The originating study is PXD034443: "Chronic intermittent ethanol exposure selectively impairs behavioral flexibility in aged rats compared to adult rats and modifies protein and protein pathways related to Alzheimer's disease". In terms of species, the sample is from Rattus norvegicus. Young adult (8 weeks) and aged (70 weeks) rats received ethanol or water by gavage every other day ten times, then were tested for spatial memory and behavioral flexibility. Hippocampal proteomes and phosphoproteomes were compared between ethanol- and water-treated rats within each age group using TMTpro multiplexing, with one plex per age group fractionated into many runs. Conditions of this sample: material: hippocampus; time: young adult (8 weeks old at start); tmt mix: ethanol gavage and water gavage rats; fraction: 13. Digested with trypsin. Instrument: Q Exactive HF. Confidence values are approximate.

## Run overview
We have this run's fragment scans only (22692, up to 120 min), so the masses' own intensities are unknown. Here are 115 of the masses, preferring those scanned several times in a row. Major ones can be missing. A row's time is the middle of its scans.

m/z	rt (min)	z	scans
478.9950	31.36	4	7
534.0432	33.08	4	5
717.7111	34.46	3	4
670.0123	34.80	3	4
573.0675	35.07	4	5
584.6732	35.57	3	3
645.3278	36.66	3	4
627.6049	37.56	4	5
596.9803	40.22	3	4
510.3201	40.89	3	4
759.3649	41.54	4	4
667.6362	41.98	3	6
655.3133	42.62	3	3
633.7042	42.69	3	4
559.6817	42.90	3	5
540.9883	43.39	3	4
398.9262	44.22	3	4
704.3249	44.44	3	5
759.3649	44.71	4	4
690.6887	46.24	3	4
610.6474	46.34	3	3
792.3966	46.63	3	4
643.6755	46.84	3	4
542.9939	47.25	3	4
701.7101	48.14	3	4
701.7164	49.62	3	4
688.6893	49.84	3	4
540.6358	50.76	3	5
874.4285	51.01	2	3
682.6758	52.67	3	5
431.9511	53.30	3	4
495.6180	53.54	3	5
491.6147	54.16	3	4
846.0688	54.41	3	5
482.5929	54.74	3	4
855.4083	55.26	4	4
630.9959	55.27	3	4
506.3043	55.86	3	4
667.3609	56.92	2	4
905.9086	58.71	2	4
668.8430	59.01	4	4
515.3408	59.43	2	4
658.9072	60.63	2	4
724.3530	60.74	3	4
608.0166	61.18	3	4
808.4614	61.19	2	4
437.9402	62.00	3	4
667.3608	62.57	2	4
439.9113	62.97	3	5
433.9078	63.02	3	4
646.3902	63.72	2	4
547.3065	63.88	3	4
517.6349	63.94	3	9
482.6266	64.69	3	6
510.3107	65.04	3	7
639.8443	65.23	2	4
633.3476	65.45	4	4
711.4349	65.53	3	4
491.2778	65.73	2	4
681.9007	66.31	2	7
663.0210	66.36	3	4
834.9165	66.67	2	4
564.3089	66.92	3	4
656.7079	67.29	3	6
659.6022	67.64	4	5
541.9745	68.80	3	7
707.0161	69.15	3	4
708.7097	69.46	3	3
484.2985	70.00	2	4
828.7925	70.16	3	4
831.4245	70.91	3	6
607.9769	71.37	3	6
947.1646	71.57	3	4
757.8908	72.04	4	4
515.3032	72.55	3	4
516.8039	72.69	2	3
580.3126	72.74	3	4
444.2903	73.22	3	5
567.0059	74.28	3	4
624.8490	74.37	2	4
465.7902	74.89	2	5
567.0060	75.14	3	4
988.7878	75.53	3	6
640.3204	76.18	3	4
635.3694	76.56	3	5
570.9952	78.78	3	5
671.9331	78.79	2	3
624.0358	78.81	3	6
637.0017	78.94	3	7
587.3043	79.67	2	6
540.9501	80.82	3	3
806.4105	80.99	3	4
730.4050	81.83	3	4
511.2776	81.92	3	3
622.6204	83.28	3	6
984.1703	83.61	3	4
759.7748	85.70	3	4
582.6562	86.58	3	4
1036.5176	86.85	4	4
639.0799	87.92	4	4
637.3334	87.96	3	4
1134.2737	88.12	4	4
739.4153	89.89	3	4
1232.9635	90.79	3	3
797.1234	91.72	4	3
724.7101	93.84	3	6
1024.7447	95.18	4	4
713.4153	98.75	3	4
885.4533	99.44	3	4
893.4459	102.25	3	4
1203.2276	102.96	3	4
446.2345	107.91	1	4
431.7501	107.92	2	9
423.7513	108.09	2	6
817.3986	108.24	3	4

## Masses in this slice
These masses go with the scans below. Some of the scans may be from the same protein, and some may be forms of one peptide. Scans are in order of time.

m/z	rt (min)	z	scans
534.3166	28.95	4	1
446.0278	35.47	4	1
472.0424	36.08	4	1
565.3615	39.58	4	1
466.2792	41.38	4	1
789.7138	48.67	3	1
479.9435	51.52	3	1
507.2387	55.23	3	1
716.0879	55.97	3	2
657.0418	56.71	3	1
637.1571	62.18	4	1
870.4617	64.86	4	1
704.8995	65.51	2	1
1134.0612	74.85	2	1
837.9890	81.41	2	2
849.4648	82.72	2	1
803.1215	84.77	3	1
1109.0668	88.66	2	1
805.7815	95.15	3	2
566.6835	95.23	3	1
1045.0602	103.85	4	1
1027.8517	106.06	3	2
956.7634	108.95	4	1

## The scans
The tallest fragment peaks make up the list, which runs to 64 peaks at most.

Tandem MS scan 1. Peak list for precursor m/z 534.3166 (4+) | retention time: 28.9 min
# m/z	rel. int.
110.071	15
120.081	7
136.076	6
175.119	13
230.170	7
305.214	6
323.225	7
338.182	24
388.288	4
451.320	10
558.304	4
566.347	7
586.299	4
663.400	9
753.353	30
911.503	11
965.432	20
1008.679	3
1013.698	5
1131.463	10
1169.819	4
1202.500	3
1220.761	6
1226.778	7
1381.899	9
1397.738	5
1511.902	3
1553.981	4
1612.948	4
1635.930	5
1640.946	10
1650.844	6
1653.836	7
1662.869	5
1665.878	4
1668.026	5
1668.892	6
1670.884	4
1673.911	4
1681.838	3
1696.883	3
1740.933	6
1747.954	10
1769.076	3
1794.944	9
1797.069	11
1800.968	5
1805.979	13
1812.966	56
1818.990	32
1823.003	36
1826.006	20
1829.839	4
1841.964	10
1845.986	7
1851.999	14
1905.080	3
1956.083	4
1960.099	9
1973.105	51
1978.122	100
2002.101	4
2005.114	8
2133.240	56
Fragment matches:
imm. Y	136.076
y1	175.119
intact tag	305.214
y2	338.182
y6	753.353
y8	965.432
b2	1169.819
b4	1381.899
y9	1397.738
b6	1553.981
b7	1668.026
a8	1769.076
b8	1797.069
Candidate: [TMTpro]-K[TMTpro]K[TMTpro]PDTANEYR
Chance of being right: 99%

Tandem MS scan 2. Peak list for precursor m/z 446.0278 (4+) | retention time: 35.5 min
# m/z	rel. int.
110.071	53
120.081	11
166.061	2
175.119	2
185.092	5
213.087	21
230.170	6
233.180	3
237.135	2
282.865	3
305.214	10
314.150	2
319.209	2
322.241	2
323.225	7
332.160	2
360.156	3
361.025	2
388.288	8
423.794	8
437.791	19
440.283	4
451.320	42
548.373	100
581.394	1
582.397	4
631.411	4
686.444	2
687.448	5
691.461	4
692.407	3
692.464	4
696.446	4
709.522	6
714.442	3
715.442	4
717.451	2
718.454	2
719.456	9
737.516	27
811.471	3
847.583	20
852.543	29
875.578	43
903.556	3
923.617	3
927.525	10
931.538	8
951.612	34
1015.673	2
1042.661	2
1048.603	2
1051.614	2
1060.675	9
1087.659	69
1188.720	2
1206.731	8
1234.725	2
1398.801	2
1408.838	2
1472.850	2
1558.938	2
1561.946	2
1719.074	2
Fragment matches:
imm. H	110.071
imm. F	120.081
intact tag	305.214
internal PDF	360.156
b2++	437.791
y1	451.320
y2	548.373
a1	709.522
b1	737.516
Candidate: [TMTpro]-K[TMTpro]HPDFPK[TMTpro]
Chance of being right: 90%

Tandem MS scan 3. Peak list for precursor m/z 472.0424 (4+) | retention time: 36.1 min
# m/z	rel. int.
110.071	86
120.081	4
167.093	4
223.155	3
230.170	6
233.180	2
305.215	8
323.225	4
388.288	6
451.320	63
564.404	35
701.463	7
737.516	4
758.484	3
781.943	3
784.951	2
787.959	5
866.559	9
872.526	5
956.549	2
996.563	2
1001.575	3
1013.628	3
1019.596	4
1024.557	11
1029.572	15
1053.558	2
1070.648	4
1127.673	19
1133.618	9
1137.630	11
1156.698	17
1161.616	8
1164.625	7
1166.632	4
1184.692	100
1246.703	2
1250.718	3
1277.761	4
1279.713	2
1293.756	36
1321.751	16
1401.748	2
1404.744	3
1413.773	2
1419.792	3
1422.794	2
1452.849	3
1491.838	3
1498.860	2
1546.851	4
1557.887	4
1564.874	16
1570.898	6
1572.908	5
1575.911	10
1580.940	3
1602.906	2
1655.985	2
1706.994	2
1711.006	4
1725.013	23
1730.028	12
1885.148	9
Fragment matches:
imm. H	110.071
imm. F	120.081
intact tag	305.215
y1	451.320
y2	564.404
y3	701.463
b1	737.516
y4	758.484
b2	866.559
y6	872.526
b3	1013.628
y7	1019.596
b4	1070.648
b5	1127.673
a6	1156.698
b6	1184.692
a7	1293.756
b7	1321.751
precursor	1885.148
Candidate: [TMTpro]-K[TMTpro]EFGGGHIK[TMTpro]
Chance of being right: 99%

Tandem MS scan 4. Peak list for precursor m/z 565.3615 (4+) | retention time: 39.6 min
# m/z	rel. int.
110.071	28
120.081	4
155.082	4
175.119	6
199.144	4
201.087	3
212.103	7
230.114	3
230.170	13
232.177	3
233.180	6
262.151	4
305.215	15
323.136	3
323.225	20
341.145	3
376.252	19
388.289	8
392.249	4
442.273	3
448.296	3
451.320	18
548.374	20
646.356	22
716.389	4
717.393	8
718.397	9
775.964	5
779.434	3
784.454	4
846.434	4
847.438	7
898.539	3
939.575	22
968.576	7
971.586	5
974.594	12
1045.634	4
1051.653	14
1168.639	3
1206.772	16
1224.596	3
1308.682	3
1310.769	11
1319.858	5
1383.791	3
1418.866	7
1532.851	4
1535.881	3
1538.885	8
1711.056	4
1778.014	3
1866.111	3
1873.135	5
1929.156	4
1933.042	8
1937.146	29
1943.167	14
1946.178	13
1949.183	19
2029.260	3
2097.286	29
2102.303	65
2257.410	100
Fragment matches:
intact tag	305.215
y1	451.320
y2	548.374
b3	939.575
y5	1206.772
y6	1319.858
b7	1711.056
Candidate: [TMTpro]-K[TMTpro]SDIPEK[TMTpro]PK[TMTpro]
Chance of being right: 90%

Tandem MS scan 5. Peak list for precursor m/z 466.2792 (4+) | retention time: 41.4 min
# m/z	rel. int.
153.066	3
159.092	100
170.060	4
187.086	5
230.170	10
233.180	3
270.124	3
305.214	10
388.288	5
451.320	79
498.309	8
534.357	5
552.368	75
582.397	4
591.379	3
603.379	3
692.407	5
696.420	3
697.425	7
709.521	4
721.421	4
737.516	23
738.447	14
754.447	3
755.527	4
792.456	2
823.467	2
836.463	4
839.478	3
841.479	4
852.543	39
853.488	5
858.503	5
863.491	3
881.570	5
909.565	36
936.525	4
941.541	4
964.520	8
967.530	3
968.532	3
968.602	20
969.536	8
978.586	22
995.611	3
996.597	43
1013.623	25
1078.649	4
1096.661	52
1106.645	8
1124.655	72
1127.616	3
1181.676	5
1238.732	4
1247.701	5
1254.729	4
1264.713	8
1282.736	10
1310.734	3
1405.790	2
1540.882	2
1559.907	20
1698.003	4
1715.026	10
Fragment matches: no assignments
Candidate: no peptide assigned

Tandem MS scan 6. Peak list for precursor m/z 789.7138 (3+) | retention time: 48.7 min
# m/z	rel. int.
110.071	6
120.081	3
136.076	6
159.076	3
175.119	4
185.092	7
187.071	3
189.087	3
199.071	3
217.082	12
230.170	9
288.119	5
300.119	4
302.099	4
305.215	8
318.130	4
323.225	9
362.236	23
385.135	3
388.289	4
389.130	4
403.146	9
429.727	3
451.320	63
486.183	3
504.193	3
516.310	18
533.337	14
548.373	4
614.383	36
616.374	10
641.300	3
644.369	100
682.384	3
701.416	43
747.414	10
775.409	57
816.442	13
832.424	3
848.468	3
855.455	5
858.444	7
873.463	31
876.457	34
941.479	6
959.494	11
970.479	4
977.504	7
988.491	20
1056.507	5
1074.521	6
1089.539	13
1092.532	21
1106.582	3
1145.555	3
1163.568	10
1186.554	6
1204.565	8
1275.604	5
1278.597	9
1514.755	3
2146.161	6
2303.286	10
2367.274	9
Fragment matches:
imm. Y	136.076
internal N[Deamidated]A-CO	159.076
internal N[Deamidated]A	187.071
internal TN[Deamidated]-CO	189.087
internal TN[Deamidated]-H2O	199.071
internal TN[Deamidated]	217.082
internal TN[Deamidated]A	288.119
internal TTN[Deamidated]-H2O	300.119
internal N[Deamidated]AD	302.099
intact tag	305.215
internal TTN[Deamidated]	318.130
b1	362.236
internal DTDG	389.130
internal TN[Deamidated]AD	403.146
y1	451.320
b3	516.310
y2	614.383
a4	616.374
b4	644.369
y3	701.416
a5	747.414
b5	775.409
y4	816.442
a6	848.468
y5-H2O	855.455
b6-H2O	858.444
y5	873.463
b6	876.457
b7-H2O	959.494
y6-H2O	970.479
b7	977.504
y6	988.491
b8-H2O	1074.521
y7	1089.539
b8	1092.532
b9-H2O	1145.555
b9	1163.568
y8-H2O	1186.554
y8	1204.565
y9	1275.604
b10	1278.597
Candidate: [TMTpro]-GPGQMTTN[Deamidated]ADTDGDSYK[TMTpro]
Chance of being right: 99%

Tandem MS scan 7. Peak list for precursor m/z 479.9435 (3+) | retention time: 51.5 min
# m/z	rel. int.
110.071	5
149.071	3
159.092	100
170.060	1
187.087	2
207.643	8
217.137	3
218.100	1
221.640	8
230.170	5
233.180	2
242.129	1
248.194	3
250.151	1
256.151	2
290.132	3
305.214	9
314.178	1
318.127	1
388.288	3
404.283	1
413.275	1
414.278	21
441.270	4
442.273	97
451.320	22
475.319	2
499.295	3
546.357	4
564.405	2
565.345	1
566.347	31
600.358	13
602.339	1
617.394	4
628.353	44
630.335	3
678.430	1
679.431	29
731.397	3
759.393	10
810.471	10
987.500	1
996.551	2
Fragment matches: no assignments
Candidate: none found

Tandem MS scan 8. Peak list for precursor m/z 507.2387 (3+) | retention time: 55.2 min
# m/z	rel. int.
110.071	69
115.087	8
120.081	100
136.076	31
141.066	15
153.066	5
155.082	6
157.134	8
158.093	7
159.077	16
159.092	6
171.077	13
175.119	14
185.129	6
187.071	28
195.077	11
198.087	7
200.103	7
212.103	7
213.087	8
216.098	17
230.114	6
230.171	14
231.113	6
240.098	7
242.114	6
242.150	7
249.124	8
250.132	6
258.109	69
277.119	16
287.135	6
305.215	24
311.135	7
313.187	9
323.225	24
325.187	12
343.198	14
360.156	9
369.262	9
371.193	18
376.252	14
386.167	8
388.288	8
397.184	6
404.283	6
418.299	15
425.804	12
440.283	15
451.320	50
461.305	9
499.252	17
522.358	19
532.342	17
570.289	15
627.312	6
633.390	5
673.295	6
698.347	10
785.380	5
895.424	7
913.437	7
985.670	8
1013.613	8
Fragment matches: no assignments
Candidate: none found

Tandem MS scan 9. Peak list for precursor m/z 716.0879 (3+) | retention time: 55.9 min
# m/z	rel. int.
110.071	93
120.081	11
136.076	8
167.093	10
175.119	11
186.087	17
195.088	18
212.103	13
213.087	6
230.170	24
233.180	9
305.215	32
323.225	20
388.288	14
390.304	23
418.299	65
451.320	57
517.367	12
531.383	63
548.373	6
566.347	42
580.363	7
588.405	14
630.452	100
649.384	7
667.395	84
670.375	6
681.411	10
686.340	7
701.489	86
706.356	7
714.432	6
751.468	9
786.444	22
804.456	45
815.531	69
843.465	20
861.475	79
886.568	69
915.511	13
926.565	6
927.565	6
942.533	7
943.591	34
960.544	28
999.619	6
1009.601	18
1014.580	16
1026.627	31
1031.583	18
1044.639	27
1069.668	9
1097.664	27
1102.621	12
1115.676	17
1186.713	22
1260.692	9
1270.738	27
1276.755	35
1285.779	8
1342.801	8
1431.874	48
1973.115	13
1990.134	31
Fragment matches:
imm. H	110.071
internal GH-CO	167.093
internal AN	186.087
internal GH	195.088
intact tag	305.215
a1	390.304
b1	418.299
y1	451.320
b2	531.383
y2	566.347
b3	630.452
y3-H2O	649.384
y3	667.395
b4	701.489
y4-H2O	786.444
y4	804.456
b5	815.531
y5-H2O	843.465
y5	861.475
b6	886.568
b7-NH3	926.565
b7-NH3 isotope	927.565
y6-H2O	942.533
b7	943.591
y6	960.544
b8-H2O	1026.627
y7	1031.583
b8	1044.639
b9-H2O	1097.664
y8	1102.621
b9	1115.676
b10	1186.713
y10	1260.692
b11	1285.779
b12	1342.801
Candidate: [TMTpro]-LLVANAGTAAVGHTDK[TMTpro]
Chance of being right: 99%

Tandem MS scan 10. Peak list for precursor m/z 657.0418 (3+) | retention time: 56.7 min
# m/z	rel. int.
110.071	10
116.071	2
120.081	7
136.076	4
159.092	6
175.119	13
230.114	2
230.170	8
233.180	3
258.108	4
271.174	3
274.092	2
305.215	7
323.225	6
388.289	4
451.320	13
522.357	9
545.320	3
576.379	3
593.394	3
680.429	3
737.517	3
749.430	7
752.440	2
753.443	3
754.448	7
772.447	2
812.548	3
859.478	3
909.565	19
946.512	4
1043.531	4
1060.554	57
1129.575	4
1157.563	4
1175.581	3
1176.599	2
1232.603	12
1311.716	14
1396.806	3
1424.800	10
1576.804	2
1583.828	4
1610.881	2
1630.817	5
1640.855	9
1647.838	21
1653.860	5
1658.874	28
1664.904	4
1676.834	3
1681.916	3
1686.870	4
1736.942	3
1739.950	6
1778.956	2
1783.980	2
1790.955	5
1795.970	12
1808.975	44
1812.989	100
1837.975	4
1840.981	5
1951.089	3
Fragment matches:
imm. W	159.092
y1	175.119
y2-NH3	271.174
intact tag	305.215
y4	545.320
b1	737.517
y6	772.447
y7	859.478
b3	909.565
y8	946.512
y9-NH3	1043.531
y9	1060.554
y10-H2O	1157.563
y10	1175.581
y11	1232.603
b7	1311.716
a8	1396.806
b8	1424.800
b9	1610.881
b10-NH3	1664.904
b10	1681.916
Candidate: [TMTpro]-K[TMTpro]GN[Deamidated]NSSNIWALR
Chance of being right: 99%

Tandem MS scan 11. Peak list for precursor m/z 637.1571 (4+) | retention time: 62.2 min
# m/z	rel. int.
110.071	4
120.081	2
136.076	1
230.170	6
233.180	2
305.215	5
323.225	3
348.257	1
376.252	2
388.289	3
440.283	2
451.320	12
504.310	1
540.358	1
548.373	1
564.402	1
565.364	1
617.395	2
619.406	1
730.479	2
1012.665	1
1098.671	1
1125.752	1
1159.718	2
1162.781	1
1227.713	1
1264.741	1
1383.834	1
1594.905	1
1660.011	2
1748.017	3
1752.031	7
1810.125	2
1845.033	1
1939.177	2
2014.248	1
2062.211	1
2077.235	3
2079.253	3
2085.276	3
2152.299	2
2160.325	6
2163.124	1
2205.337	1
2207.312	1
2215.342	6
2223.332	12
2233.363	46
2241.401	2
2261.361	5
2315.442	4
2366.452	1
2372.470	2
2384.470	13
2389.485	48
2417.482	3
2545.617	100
Fragment matches:
intact tag	305.215
a1	348.257
b1	376.252
y1	451.320
b2	504.310
b3	617.395
b4	730.479
y3	1012.665
y4	1125.752
b5	1162.781
y6	1383.834
precursor	2545.617
Candidate: [TMTpro]-AQLLK[TMTpro]EELK[TMTpro]EK[TMTpro]
Chance of being right: 90%

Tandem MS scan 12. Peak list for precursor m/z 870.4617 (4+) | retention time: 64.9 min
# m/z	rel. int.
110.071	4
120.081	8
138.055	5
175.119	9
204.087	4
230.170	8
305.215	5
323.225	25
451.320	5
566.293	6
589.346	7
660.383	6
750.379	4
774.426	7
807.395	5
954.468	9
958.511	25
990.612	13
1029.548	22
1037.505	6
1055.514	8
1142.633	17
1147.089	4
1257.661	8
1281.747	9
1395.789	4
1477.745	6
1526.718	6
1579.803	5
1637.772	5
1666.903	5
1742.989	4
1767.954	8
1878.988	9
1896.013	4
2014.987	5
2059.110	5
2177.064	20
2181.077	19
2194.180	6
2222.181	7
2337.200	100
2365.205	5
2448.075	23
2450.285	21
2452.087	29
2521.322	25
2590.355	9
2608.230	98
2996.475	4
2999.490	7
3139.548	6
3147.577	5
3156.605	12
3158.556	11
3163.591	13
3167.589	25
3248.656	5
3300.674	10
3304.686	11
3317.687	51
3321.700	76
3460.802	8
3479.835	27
Fragment matches: no assignments
Candidate: unidentified

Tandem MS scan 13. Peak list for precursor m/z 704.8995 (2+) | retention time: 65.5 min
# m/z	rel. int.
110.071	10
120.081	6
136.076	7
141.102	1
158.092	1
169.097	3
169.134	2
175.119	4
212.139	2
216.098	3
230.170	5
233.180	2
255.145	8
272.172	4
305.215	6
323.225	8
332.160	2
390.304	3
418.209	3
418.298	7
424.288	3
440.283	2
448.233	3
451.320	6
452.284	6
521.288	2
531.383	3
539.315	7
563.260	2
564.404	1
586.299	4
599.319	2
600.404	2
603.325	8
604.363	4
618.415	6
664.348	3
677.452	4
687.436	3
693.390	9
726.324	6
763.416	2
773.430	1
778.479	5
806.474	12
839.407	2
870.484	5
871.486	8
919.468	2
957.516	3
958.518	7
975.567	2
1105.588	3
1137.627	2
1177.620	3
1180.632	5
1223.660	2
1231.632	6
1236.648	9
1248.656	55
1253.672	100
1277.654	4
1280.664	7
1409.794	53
Fragment matches:
imm. F	120.081
imm. Y	136.076
y1-NH3	158.092
y1	175.119
y2-NH3	255.145
y2	272.172
intact tag	305.215
y3-NH3	418.209
a1	424.288
b1	452.284
b2	539.315
y5-NH3	586.299
y5	603.325
b4	693.390
y7	773.430
a5	778.479
b5	806.474
y8	870.484
y9	957.516
b8	1137.627
Candidate: [TMTpro]-FSPGIPAYPR
Chance of being right: 99%

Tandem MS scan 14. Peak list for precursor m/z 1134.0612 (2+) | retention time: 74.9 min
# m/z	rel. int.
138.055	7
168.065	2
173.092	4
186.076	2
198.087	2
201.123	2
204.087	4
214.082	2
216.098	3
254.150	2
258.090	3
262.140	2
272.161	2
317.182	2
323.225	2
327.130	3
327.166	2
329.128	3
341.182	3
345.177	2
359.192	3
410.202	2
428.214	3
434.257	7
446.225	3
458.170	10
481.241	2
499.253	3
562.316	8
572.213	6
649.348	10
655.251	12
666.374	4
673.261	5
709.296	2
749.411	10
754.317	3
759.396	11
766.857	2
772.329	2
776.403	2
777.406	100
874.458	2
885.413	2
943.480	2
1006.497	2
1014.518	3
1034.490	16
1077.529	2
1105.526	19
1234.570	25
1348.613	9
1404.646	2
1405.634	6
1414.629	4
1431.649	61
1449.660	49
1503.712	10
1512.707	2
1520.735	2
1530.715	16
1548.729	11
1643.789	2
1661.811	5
Fragment matches:
internal TA	173.092
internal QS-H2O	198.087
internal TV	201.123
internal QS	216.098
internal GLT-H2O	254.150
internal PC[Carbamidomethyl]	258.090
y3	262.140
internal GLT	272.161
internal PC[Carbamidomethyl]A	329.128
internal LSSG	345.177
internal SGLT	359.192
b1	434.257
internal PC[Carbamidomethyl]AE	458.170
b2	562.316
internal PC[Carbamidomethyl]AEN	572.213
b3	649.348
internal PC[Carbamidomethyl]AENT	673.261
a4	749.411
b4-H2O	759.396
b4	777.406
b5	874.458
a6	1006.497
b6	1034.490
a7	1077.529
b7	1105.526
b8	1234.570
b9	1348.613
b10-H2O	1431.649
b10	1449.660
a11	1520.735
b11-H2O	1530.715
b11	1548.729
b12-H2O	1643.789
b12	1661.811
Candidate: [TMTpro]-EQSQPC[Carbamidomethyl]AENTVLSSGLTAA
Chance of being right: 99%

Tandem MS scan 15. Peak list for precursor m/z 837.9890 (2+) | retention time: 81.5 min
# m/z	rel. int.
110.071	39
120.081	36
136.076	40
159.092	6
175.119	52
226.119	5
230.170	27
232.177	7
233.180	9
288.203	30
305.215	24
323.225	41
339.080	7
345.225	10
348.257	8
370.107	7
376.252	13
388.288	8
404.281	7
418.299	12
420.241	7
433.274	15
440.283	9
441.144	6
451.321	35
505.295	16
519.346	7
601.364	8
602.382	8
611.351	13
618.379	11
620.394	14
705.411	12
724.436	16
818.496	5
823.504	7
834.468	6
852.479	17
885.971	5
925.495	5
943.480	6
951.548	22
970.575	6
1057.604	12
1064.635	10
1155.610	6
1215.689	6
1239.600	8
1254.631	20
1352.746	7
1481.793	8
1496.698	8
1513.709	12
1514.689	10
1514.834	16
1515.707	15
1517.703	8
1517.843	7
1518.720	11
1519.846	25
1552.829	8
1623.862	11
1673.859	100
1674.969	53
Fragment matches:
imm. F	120.081
intact tag	305.215
a1	348.257
b1	376.252
y1	451.321
b2	505.295
y2	611.351
b3	618.379
b4	705.411
y3	724.436
y4	823.504
b5-H2O	834.468
b5	852.479
b6	951.548
y5	970.575
y6	1057.604
b7	1064.635
precursor	1674.969
Candidate: [TMTpro]-AEISFVLC[Carbamidomethyl]K[TMTpro]
Chance of being right: 99%

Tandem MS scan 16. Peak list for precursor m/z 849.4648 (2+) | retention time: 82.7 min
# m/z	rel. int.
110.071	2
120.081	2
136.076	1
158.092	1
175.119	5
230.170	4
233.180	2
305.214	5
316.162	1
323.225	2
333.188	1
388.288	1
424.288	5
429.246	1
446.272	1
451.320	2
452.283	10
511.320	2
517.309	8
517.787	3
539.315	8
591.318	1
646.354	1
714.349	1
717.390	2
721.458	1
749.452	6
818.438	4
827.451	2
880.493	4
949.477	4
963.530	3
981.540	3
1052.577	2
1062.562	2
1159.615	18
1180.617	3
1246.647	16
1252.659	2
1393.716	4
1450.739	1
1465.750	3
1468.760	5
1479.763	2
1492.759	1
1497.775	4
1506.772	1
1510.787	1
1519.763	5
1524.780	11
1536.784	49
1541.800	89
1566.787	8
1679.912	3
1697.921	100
Fragment matches:
imm. F	120.081
y1-NH3	158.092
y1	175.119
intact tag	305.214
y3-NH3	316.162
y3	333.188
a1	424.288
y4-NH3	429.246
y4	446.272
b1	452.283
a2	511.320
y5	517.309
b2	539.315
y6	646.354
y7	717.390
a4	721.458
b4	749.452
y8	818.438
b5	880.493
y9	949.477
b6-H2O	963.530
b6	981.540
b7	1052.577
y10	1062.562
y11	1159.615
y12	1246.647
b9	1252.659
precursor	1697.921
Candidate: [TMTpro]-FSPLMTAEALGTR
Chance of being right: 99%

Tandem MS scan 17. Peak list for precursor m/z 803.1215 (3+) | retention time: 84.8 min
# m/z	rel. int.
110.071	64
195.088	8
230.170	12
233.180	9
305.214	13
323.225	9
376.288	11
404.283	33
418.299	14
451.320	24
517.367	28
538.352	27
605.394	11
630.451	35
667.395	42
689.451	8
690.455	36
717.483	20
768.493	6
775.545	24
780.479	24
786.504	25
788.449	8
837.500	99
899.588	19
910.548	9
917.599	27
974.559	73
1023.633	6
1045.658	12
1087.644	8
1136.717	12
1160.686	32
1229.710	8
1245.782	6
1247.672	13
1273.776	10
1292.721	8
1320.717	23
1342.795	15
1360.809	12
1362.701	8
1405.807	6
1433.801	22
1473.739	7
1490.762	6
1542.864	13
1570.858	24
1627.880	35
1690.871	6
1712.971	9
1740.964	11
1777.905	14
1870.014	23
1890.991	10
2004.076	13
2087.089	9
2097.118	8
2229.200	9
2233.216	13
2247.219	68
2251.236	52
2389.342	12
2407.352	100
Fragment matches:
imm. H	110.071
internal HG	195.088
intact tag	305.214
a1	376.288
b1	404.283
y1	451.320
b2	517.367
y2	538.352
b3	630.451
y3	667.395
b4	717.483
y4	780.479
b5-H2O	786.504
y5	837.500
b6-H2O	899.588
b6	917.599
y6	974.559
b7	1045.658
y7	1087.644
b8	1160.686
y8	1247.672
a9	1292.721
b9	1320.717
y9	1362.701
a10	1405.807
b10	1433.801
y10-NH3	1473.739
y10	1490.762
a11	1542.864
b11	1570.858
b12	1627.880
y12	1690.871
a13	1712.971
b13	1740.964
y13	1777.905
b14	1870.014
y14	1890.991
y15	2004.076
precursor	2407.352
Candidate: [TMTpro]-VLISSLQDC[Carbamidomethyl]LHGIESK[TMTpro]
Chance of being right: 99%

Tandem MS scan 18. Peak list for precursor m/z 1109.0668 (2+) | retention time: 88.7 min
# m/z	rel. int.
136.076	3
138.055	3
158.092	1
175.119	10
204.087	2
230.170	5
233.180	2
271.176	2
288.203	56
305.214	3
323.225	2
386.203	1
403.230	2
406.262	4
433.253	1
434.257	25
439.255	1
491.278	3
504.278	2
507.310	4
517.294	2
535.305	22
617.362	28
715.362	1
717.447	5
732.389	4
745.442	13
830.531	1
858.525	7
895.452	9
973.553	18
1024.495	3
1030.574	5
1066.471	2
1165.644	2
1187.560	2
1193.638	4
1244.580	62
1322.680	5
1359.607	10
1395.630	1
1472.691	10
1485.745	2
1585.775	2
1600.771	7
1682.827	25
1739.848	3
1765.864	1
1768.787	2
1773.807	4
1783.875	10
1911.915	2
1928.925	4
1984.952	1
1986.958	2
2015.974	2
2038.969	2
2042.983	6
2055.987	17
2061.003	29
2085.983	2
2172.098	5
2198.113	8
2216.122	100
Fragment matches:
imm. Y	136.076
y1-NH3	158.092
y1	175.119
y2-NH3	271.176
y2	288.203
intact tag	305.214
y3-NH3	386.203
y3	403.230
a1	406.262
b1	434.257
internal PILD	439.255
y4	504.278
a2	507.310
b2-H2O	517.294
b2	535.305
y5	617.362
y6-NH3	715.362
a4	717.447
y6	732.389
b4	745.442
a5	830.531
b5	858.525
y7	895.452
b6	973.553
y8	1024.495
b7	1030.574
a8	1165.644
y9	1187.560
b8	1193.638
y10	1244.580
b9	1322.680
y11	1359.607
y12	1472.691
b10	1485.745
y13	1585.775
b11	1600.771
y14	1682.827
y15-H2O	1765.864
y15	1783.875
b14-H2O	1911.915
Candidate: [TMTpro]-ETPILDGYEYDITDLR
Chance of being right: 99%

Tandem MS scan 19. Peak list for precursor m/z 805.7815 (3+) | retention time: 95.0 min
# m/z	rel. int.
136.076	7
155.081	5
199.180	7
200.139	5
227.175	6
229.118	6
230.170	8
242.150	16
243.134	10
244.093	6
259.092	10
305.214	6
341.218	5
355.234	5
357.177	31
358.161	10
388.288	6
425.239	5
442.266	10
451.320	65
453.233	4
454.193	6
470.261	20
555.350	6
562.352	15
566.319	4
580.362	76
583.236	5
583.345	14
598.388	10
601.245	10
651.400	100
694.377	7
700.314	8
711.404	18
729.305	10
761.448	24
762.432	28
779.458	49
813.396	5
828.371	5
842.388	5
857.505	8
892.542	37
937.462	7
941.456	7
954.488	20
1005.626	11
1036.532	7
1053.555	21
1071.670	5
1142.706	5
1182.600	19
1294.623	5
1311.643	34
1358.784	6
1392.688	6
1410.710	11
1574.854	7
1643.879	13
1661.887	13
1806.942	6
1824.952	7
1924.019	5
Fragment matches:
internal LL-CO	199.180
internal LL	227.175
internal EV	229.118
internal LQ	242.150
b2	243.134
internal EN	244.093
internal EE	259.092
intact tag	305.214
internal NLL	341.218
internal LLQ	355.234
b3	357.177
internal EVE	358.161
a4	442.266
y1	451.320
b4-NH3	453.233
b4	470.261
a5	555.350
y2-H2O	562.352
b5-NH3	566.319
y2	580.362
b5	583.345
y3	651.400
b6-NH3	694.377
b6	711.404
y4-H2O	761.448
y4-NH3	762.432
y4	779.458
y5	892.542
b9-NH3	937.462
b9	954.488
y6	1005.626
b10-NH3	1036.532
b10	1053.555
b11	1182.600
b12-NH3	1294.623
b12	1311.643
b13-H2O	1392.688
b13	1410.710
Candidate: LENLLQGGEVEEVILQAEK[TMTpro]
Chance of being right: 99%

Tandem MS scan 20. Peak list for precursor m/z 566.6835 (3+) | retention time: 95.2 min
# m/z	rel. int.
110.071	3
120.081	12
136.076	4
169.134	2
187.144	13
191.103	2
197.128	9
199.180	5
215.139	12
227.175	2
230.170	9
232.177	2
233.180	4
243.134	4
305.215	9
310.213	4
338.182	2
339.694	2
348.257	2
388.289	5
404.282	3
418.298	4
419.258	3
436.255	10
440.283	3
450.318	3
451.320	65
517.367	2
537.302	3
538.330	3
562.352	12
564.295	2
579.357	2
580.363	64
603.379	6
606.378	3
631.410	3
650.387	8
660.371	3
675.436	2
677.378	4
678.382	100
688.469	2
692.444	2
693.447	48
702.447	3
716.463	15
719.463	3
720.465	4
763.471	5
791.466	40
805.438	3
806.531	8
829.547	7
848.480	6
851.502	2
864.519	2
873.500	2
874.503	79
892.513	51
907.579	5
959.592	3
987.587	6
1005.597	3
Fragment matches:
internal IT-CO	187.144
internal IT-H2O	197.128
internal LI-CO	199.180
internal IT	215.139
internal LI	227.175
internal EL	243.134
intact tag	305.215
b1	436.255
y1	451.320
a2	537.302
y2-H2O	562.352
y2	580.363
a3	650.387
b3-H2O	660.371
y3-H2O	675.436
b3	678.382
y3	693.447
a4	763.471
b4	791.466
y4	806.531
a5	864.519
b5-H2O	874.503
b5	892.513
y5	907.579
b6-H2O	987.587
b6	1005.597
Candidate: [TMTpro]-MELITILEK[TMTpro]
Chance of being right: 99%

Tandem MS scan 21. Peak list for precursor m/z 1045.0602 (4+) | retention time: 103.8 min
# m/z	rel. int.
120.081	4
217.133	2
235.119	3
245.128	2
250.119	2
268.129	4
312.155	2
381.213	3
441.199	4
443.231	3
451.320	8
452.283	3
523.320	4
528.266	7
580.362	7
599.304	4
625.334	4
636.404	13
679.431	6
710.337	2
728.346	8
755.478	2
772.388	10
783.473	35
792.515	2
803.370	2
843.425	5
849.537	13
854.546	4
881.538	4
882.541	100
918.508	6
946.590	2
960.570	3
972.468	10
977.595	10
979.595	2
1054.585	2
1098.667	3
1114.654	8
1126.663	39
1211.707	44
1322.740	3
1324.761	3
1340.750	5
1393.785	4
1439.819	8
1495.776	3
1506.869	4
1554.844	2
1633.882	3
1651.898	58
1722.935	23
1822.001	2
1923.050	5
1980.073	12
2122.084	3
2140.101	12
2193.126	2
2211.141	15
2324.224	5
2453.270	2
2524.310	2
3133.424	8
Fragment matches:
imm. F	120.081
internal PF-CO	217.133
internal PH	235.119
internal PF	245.128
internal PDV	312.155
internal PDVE	441.199
internal PFPT	443.231
y1	451.320
b1	452.283
b2	523.320
internal PTSLE	528.266
y2	580.362
internal PTSLEA	599.304
b3	636.404
y3	679.431
a4	755.478
b4	783.473
y4	792.515
y5	849.537
a5	854.546
b5	882.541
y14++	918.508
y6-NH3	960.570
y6	977.595
b6	979.595
a7	1098.667
y7	1114.654
b7	1126.663
y8	1211.707
y9-H2O	1322.740
b9	1324.761
y9	1340.750
b10-H2O	1393.785
y10	1439.819
b11-H2O	1506.869
y11	1554.844
y12-H2O	1633.882
y12	1651.898
y13	1722.935
y15	1923.050
y16	1980.073
y17-H2O	2122.084
y17	2140.101
y18-H2O	2193.126
y18	2211.141
y19	2324.224
y20	2453.270
y21	2524.310
Candidate: [TMTpro]-FALFVPFPTSLEAEIAC[Carbamidomethyl]GSLAPDVEPHQGLVEK[TMTpro]
Chance of being right: 99%

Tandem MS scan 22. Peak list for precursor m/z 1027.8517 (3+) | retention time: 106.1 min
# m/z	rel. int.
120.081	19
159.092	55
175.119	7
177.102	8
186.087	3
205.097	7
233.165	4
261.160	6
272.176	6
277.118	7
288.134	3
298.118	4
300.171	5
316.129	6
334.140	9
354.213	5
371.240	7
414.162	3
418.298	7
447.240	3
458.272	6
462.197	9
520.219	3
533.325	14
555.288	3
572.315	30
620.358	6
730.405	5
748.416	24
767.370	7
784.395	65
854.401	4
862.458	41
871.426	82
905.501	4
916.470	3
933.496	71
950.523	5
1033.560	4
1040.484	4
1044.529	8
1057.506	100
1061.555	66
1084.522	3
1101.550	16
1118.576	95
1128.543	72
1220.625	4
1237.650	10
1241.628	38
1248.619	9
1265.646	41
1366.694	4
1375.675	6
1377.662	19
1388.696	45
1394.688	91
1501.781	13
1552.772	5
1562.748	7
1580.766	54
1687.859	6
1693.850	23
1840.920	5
Fragment matches:
imm. F	120.081
imm. W	159.092
y1	175.119
internal GF-CO	177.102
internal NA	186.087
internal GF	205.097
internal LF-CO	233.165
internal LF	261.160
internal WL-CO	272.176
internal FE	277.118
internal EW-CO	288.134
internal EW-H2O	298.118
internal WL	300.171
internal EW	316.129
internal GFE	334.140
y3-NH3	354.213
y3	371.240
internal SPDN	414.162
b1	418.298
internal WLF	447.240
y4	458.272
internal QGFE	462.197
internal GFEW	520.219
b2	533.325
y5-NH3	555.288
y5	572.315
b3	620.358
b4-H2O	730.405
b4	748.416
y7-NH3	767.370
y7	784.395
y8-NH3	854.401
b5	862.458
y8	871.426
a6	905.501
b6-NH3	916.470
b6	933.496
a7	1033.560
y9-NH3	1040.484
b7-NH3	1044.529
y9	1057.506
b7	1061.555
b8-NH3	1101.550
b8	1118.576
y10	1128.543
a9	1237.650
y11	1241.628
b9-NH3	1248.619
b9	1265.646
a10	1366.694
b10-NH3	1377.662
y12	1388.696
b10	1394.688
y13	1501.781
a11	1552.772
b11-H2O	1562.748
b11	1580.766
y14	1687.859
b12	1693.850
b13	1840.920
Candidate: [TMTpro]-LDSQNAQGFEWLFLAWSPDNSPVR
Chance of being right: 99%

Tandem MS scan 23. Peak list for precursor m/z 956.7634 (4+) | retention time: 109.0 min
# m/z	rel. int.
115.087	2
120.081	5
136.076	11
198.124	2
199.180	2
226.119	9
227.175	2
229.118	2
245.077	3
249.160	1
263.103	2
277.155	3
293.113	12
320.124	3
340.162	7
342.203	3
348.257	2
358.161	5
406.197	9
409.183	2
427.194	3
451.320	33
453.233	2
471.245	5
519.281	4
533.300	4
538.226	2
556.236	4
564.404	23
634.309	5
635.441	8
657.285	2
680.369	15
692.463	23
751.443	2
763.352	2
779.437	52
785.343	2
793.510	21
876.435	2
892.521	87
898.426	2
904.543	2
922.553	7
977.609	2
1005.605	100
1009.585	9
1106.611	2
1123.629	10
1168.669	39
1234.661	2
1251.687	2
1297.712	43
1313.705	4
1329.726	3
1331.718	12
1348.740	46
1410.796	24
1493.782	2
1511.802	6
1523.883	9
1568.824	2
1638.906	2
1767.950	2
Fragment matches:
imm. F	120.081
imm. Y	136.076
internal PQ-CO	198.124
internal LI-CO	199.180
internal PQ	226.119
internal LI	227.175
internal LD	229.118
internal DE	245.077
internal IY-CO	249.160
internal DF	263.103
internal IY	277.155
internal YE	293.113
internal DFG	320.124
internal PQN	340.162
internal LLD	342.203
internal LDE	358.161
internal IYE	406.197
internal PQNS	427.194
y1	451.320
internal ELLD	471.245
internal LIYE	519.281
b2	533.300
internal PQNSE	556.236
y2	564.404
y3	635.441
internal PQNSET	657.285
b3	680.369
y4	692.463
a4	751.443
b4	779.437
y5	793.510
b5	892.521
y6-H2O	904.543
y6	922.553
a6	977.609
b6	1005.605
y7	1009.585
y8-NH3	1106.611
y8	1123.629
b7	1168.669
y9-NH3	1234.661
y9	1251.687
b8	1297.712
y10-NH3	1331.718
y10	1348.740
b9	1410.796
y11-H2O	1493.782
y11	1511.802
b10	1523.883
y12	1568.824
b11	1638.906
b12	1767.950
Candidate: [TMTpro]-NNFVLIYELLDEILDFGYPQNSETGALK[TMTpro]
Chance of being right: 99%

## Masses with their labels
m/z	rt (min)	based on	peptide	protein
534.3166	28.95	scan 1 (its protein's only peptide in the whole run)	[TMTpro]-K[TMTpro]K[TMTpro]PDTANEYR	Zfp37 (rests on one peptide)
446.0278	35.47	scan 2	[TMTpro]-K[TMTpro]HPDFPK[TMTpro]	Ubtf
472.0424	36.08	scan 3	[TMTpro]-K[TMTpro]EFGGGHIK[TMTpro]	Twf2
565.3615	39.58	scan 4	[TMTpro]-K[TMTpro]SDIPEK[TMTpro]PK[TMTpro]	Ubtf
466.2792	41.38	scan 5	no label	-
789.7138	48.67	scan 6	[TMTpro]-GPGQMTTN[Deamidated]ADTDGDSYK[TMTpro]	Add2
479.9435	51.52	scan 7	no label	-
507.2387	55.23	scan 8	no label	-
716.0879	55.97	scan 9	[TMTpro]-LLVANAGTAAVGHTDK[TMTpro]	Pdxdc1
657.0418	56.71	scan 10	[TMTpro]-K[TMTpro]GN[Deamidated]NSSNIWALR	Add2
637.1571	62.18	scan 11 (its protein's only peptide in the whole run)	[TMTpro]-AQLLK[TMTpro]EELK[TMTpro]EK[TMTpro]	Ptgds (rests on one peptide)
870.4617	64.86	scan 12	no label	-
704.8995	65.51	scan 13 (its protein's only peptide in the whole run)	[TMTpro]-FSPGIPAYPR	Coq10a (rests on one peptide)
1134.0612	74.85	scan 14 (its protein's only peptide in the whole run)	[TMTpro]-EQSQPC[Carbamidomethyl]AENTVLSSGLTAA	Csnk2a2 (rests on one peptide)
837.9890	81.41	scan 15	[TMTpro]-AEISFVLC[Carbamidomethyl]K[TMTpro]	Eif1ad
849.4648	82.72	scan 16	[TMTpro]-FSPLMTAEALGTR	Pdxdc1
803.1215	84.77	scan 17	[TMTpro]-VLISSLQDC[Carbamidomethyl]LHGIESK[TMTpro]	Cpsf6
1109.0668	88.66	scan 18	[TMTpro]-ETPILDGYEYDITDLR	Astn1
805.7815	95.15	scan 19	LENLLQGGEVEEVILQAEK[TMTpro]	Ndufa5
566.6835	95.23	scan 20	[TMTpro]-MELITILEK[TMTpro]	Kpnb1
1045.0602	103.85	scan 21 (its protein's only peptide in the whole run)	[TMTpro]-FALFVPFPTSLEAEIAC[Carbamidomethyl]GSLAPDVEPHQGLVEK[TMTpro]	Lage3 (rests on one peptide)
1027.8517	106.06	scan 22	[TMTpro]-LDSQNAQGFEWLFLAWSPDNSPVR	Twf2
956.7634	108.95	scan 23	[TMTpro]-NNFVLIYELLDEILDFGYPQNSETGALK[TMTpro]	Ap2m1

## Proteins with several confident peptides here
- Scans 2 and 4: 2 peptides of Nucleolar transcription factor 1 (Ubtf, P25977). These scans cover residues 107-113 and 192-200 of its 764 residues.
- Scans 3 and 22: 2 peptides of Twinfilin actin-binding protein 2 (Twf2, B0BMY7). These scans cover residues 73-96 and 110-118 of its 425 residues.
- Scans 6 and 10: 2 peptides of Beta-adducin (Add2, Q05764). These scans cover residues 77-88 and 664-680 of its 725 residues.
- Scans 9 and 16: 2 peptides of Pyridoxal-dependent decarboxylase domain-containing protein 1 (Pdxdc1, A0A1W2Q6L1). These scans cover residues 274-289 and 496-508 of its 820 residues.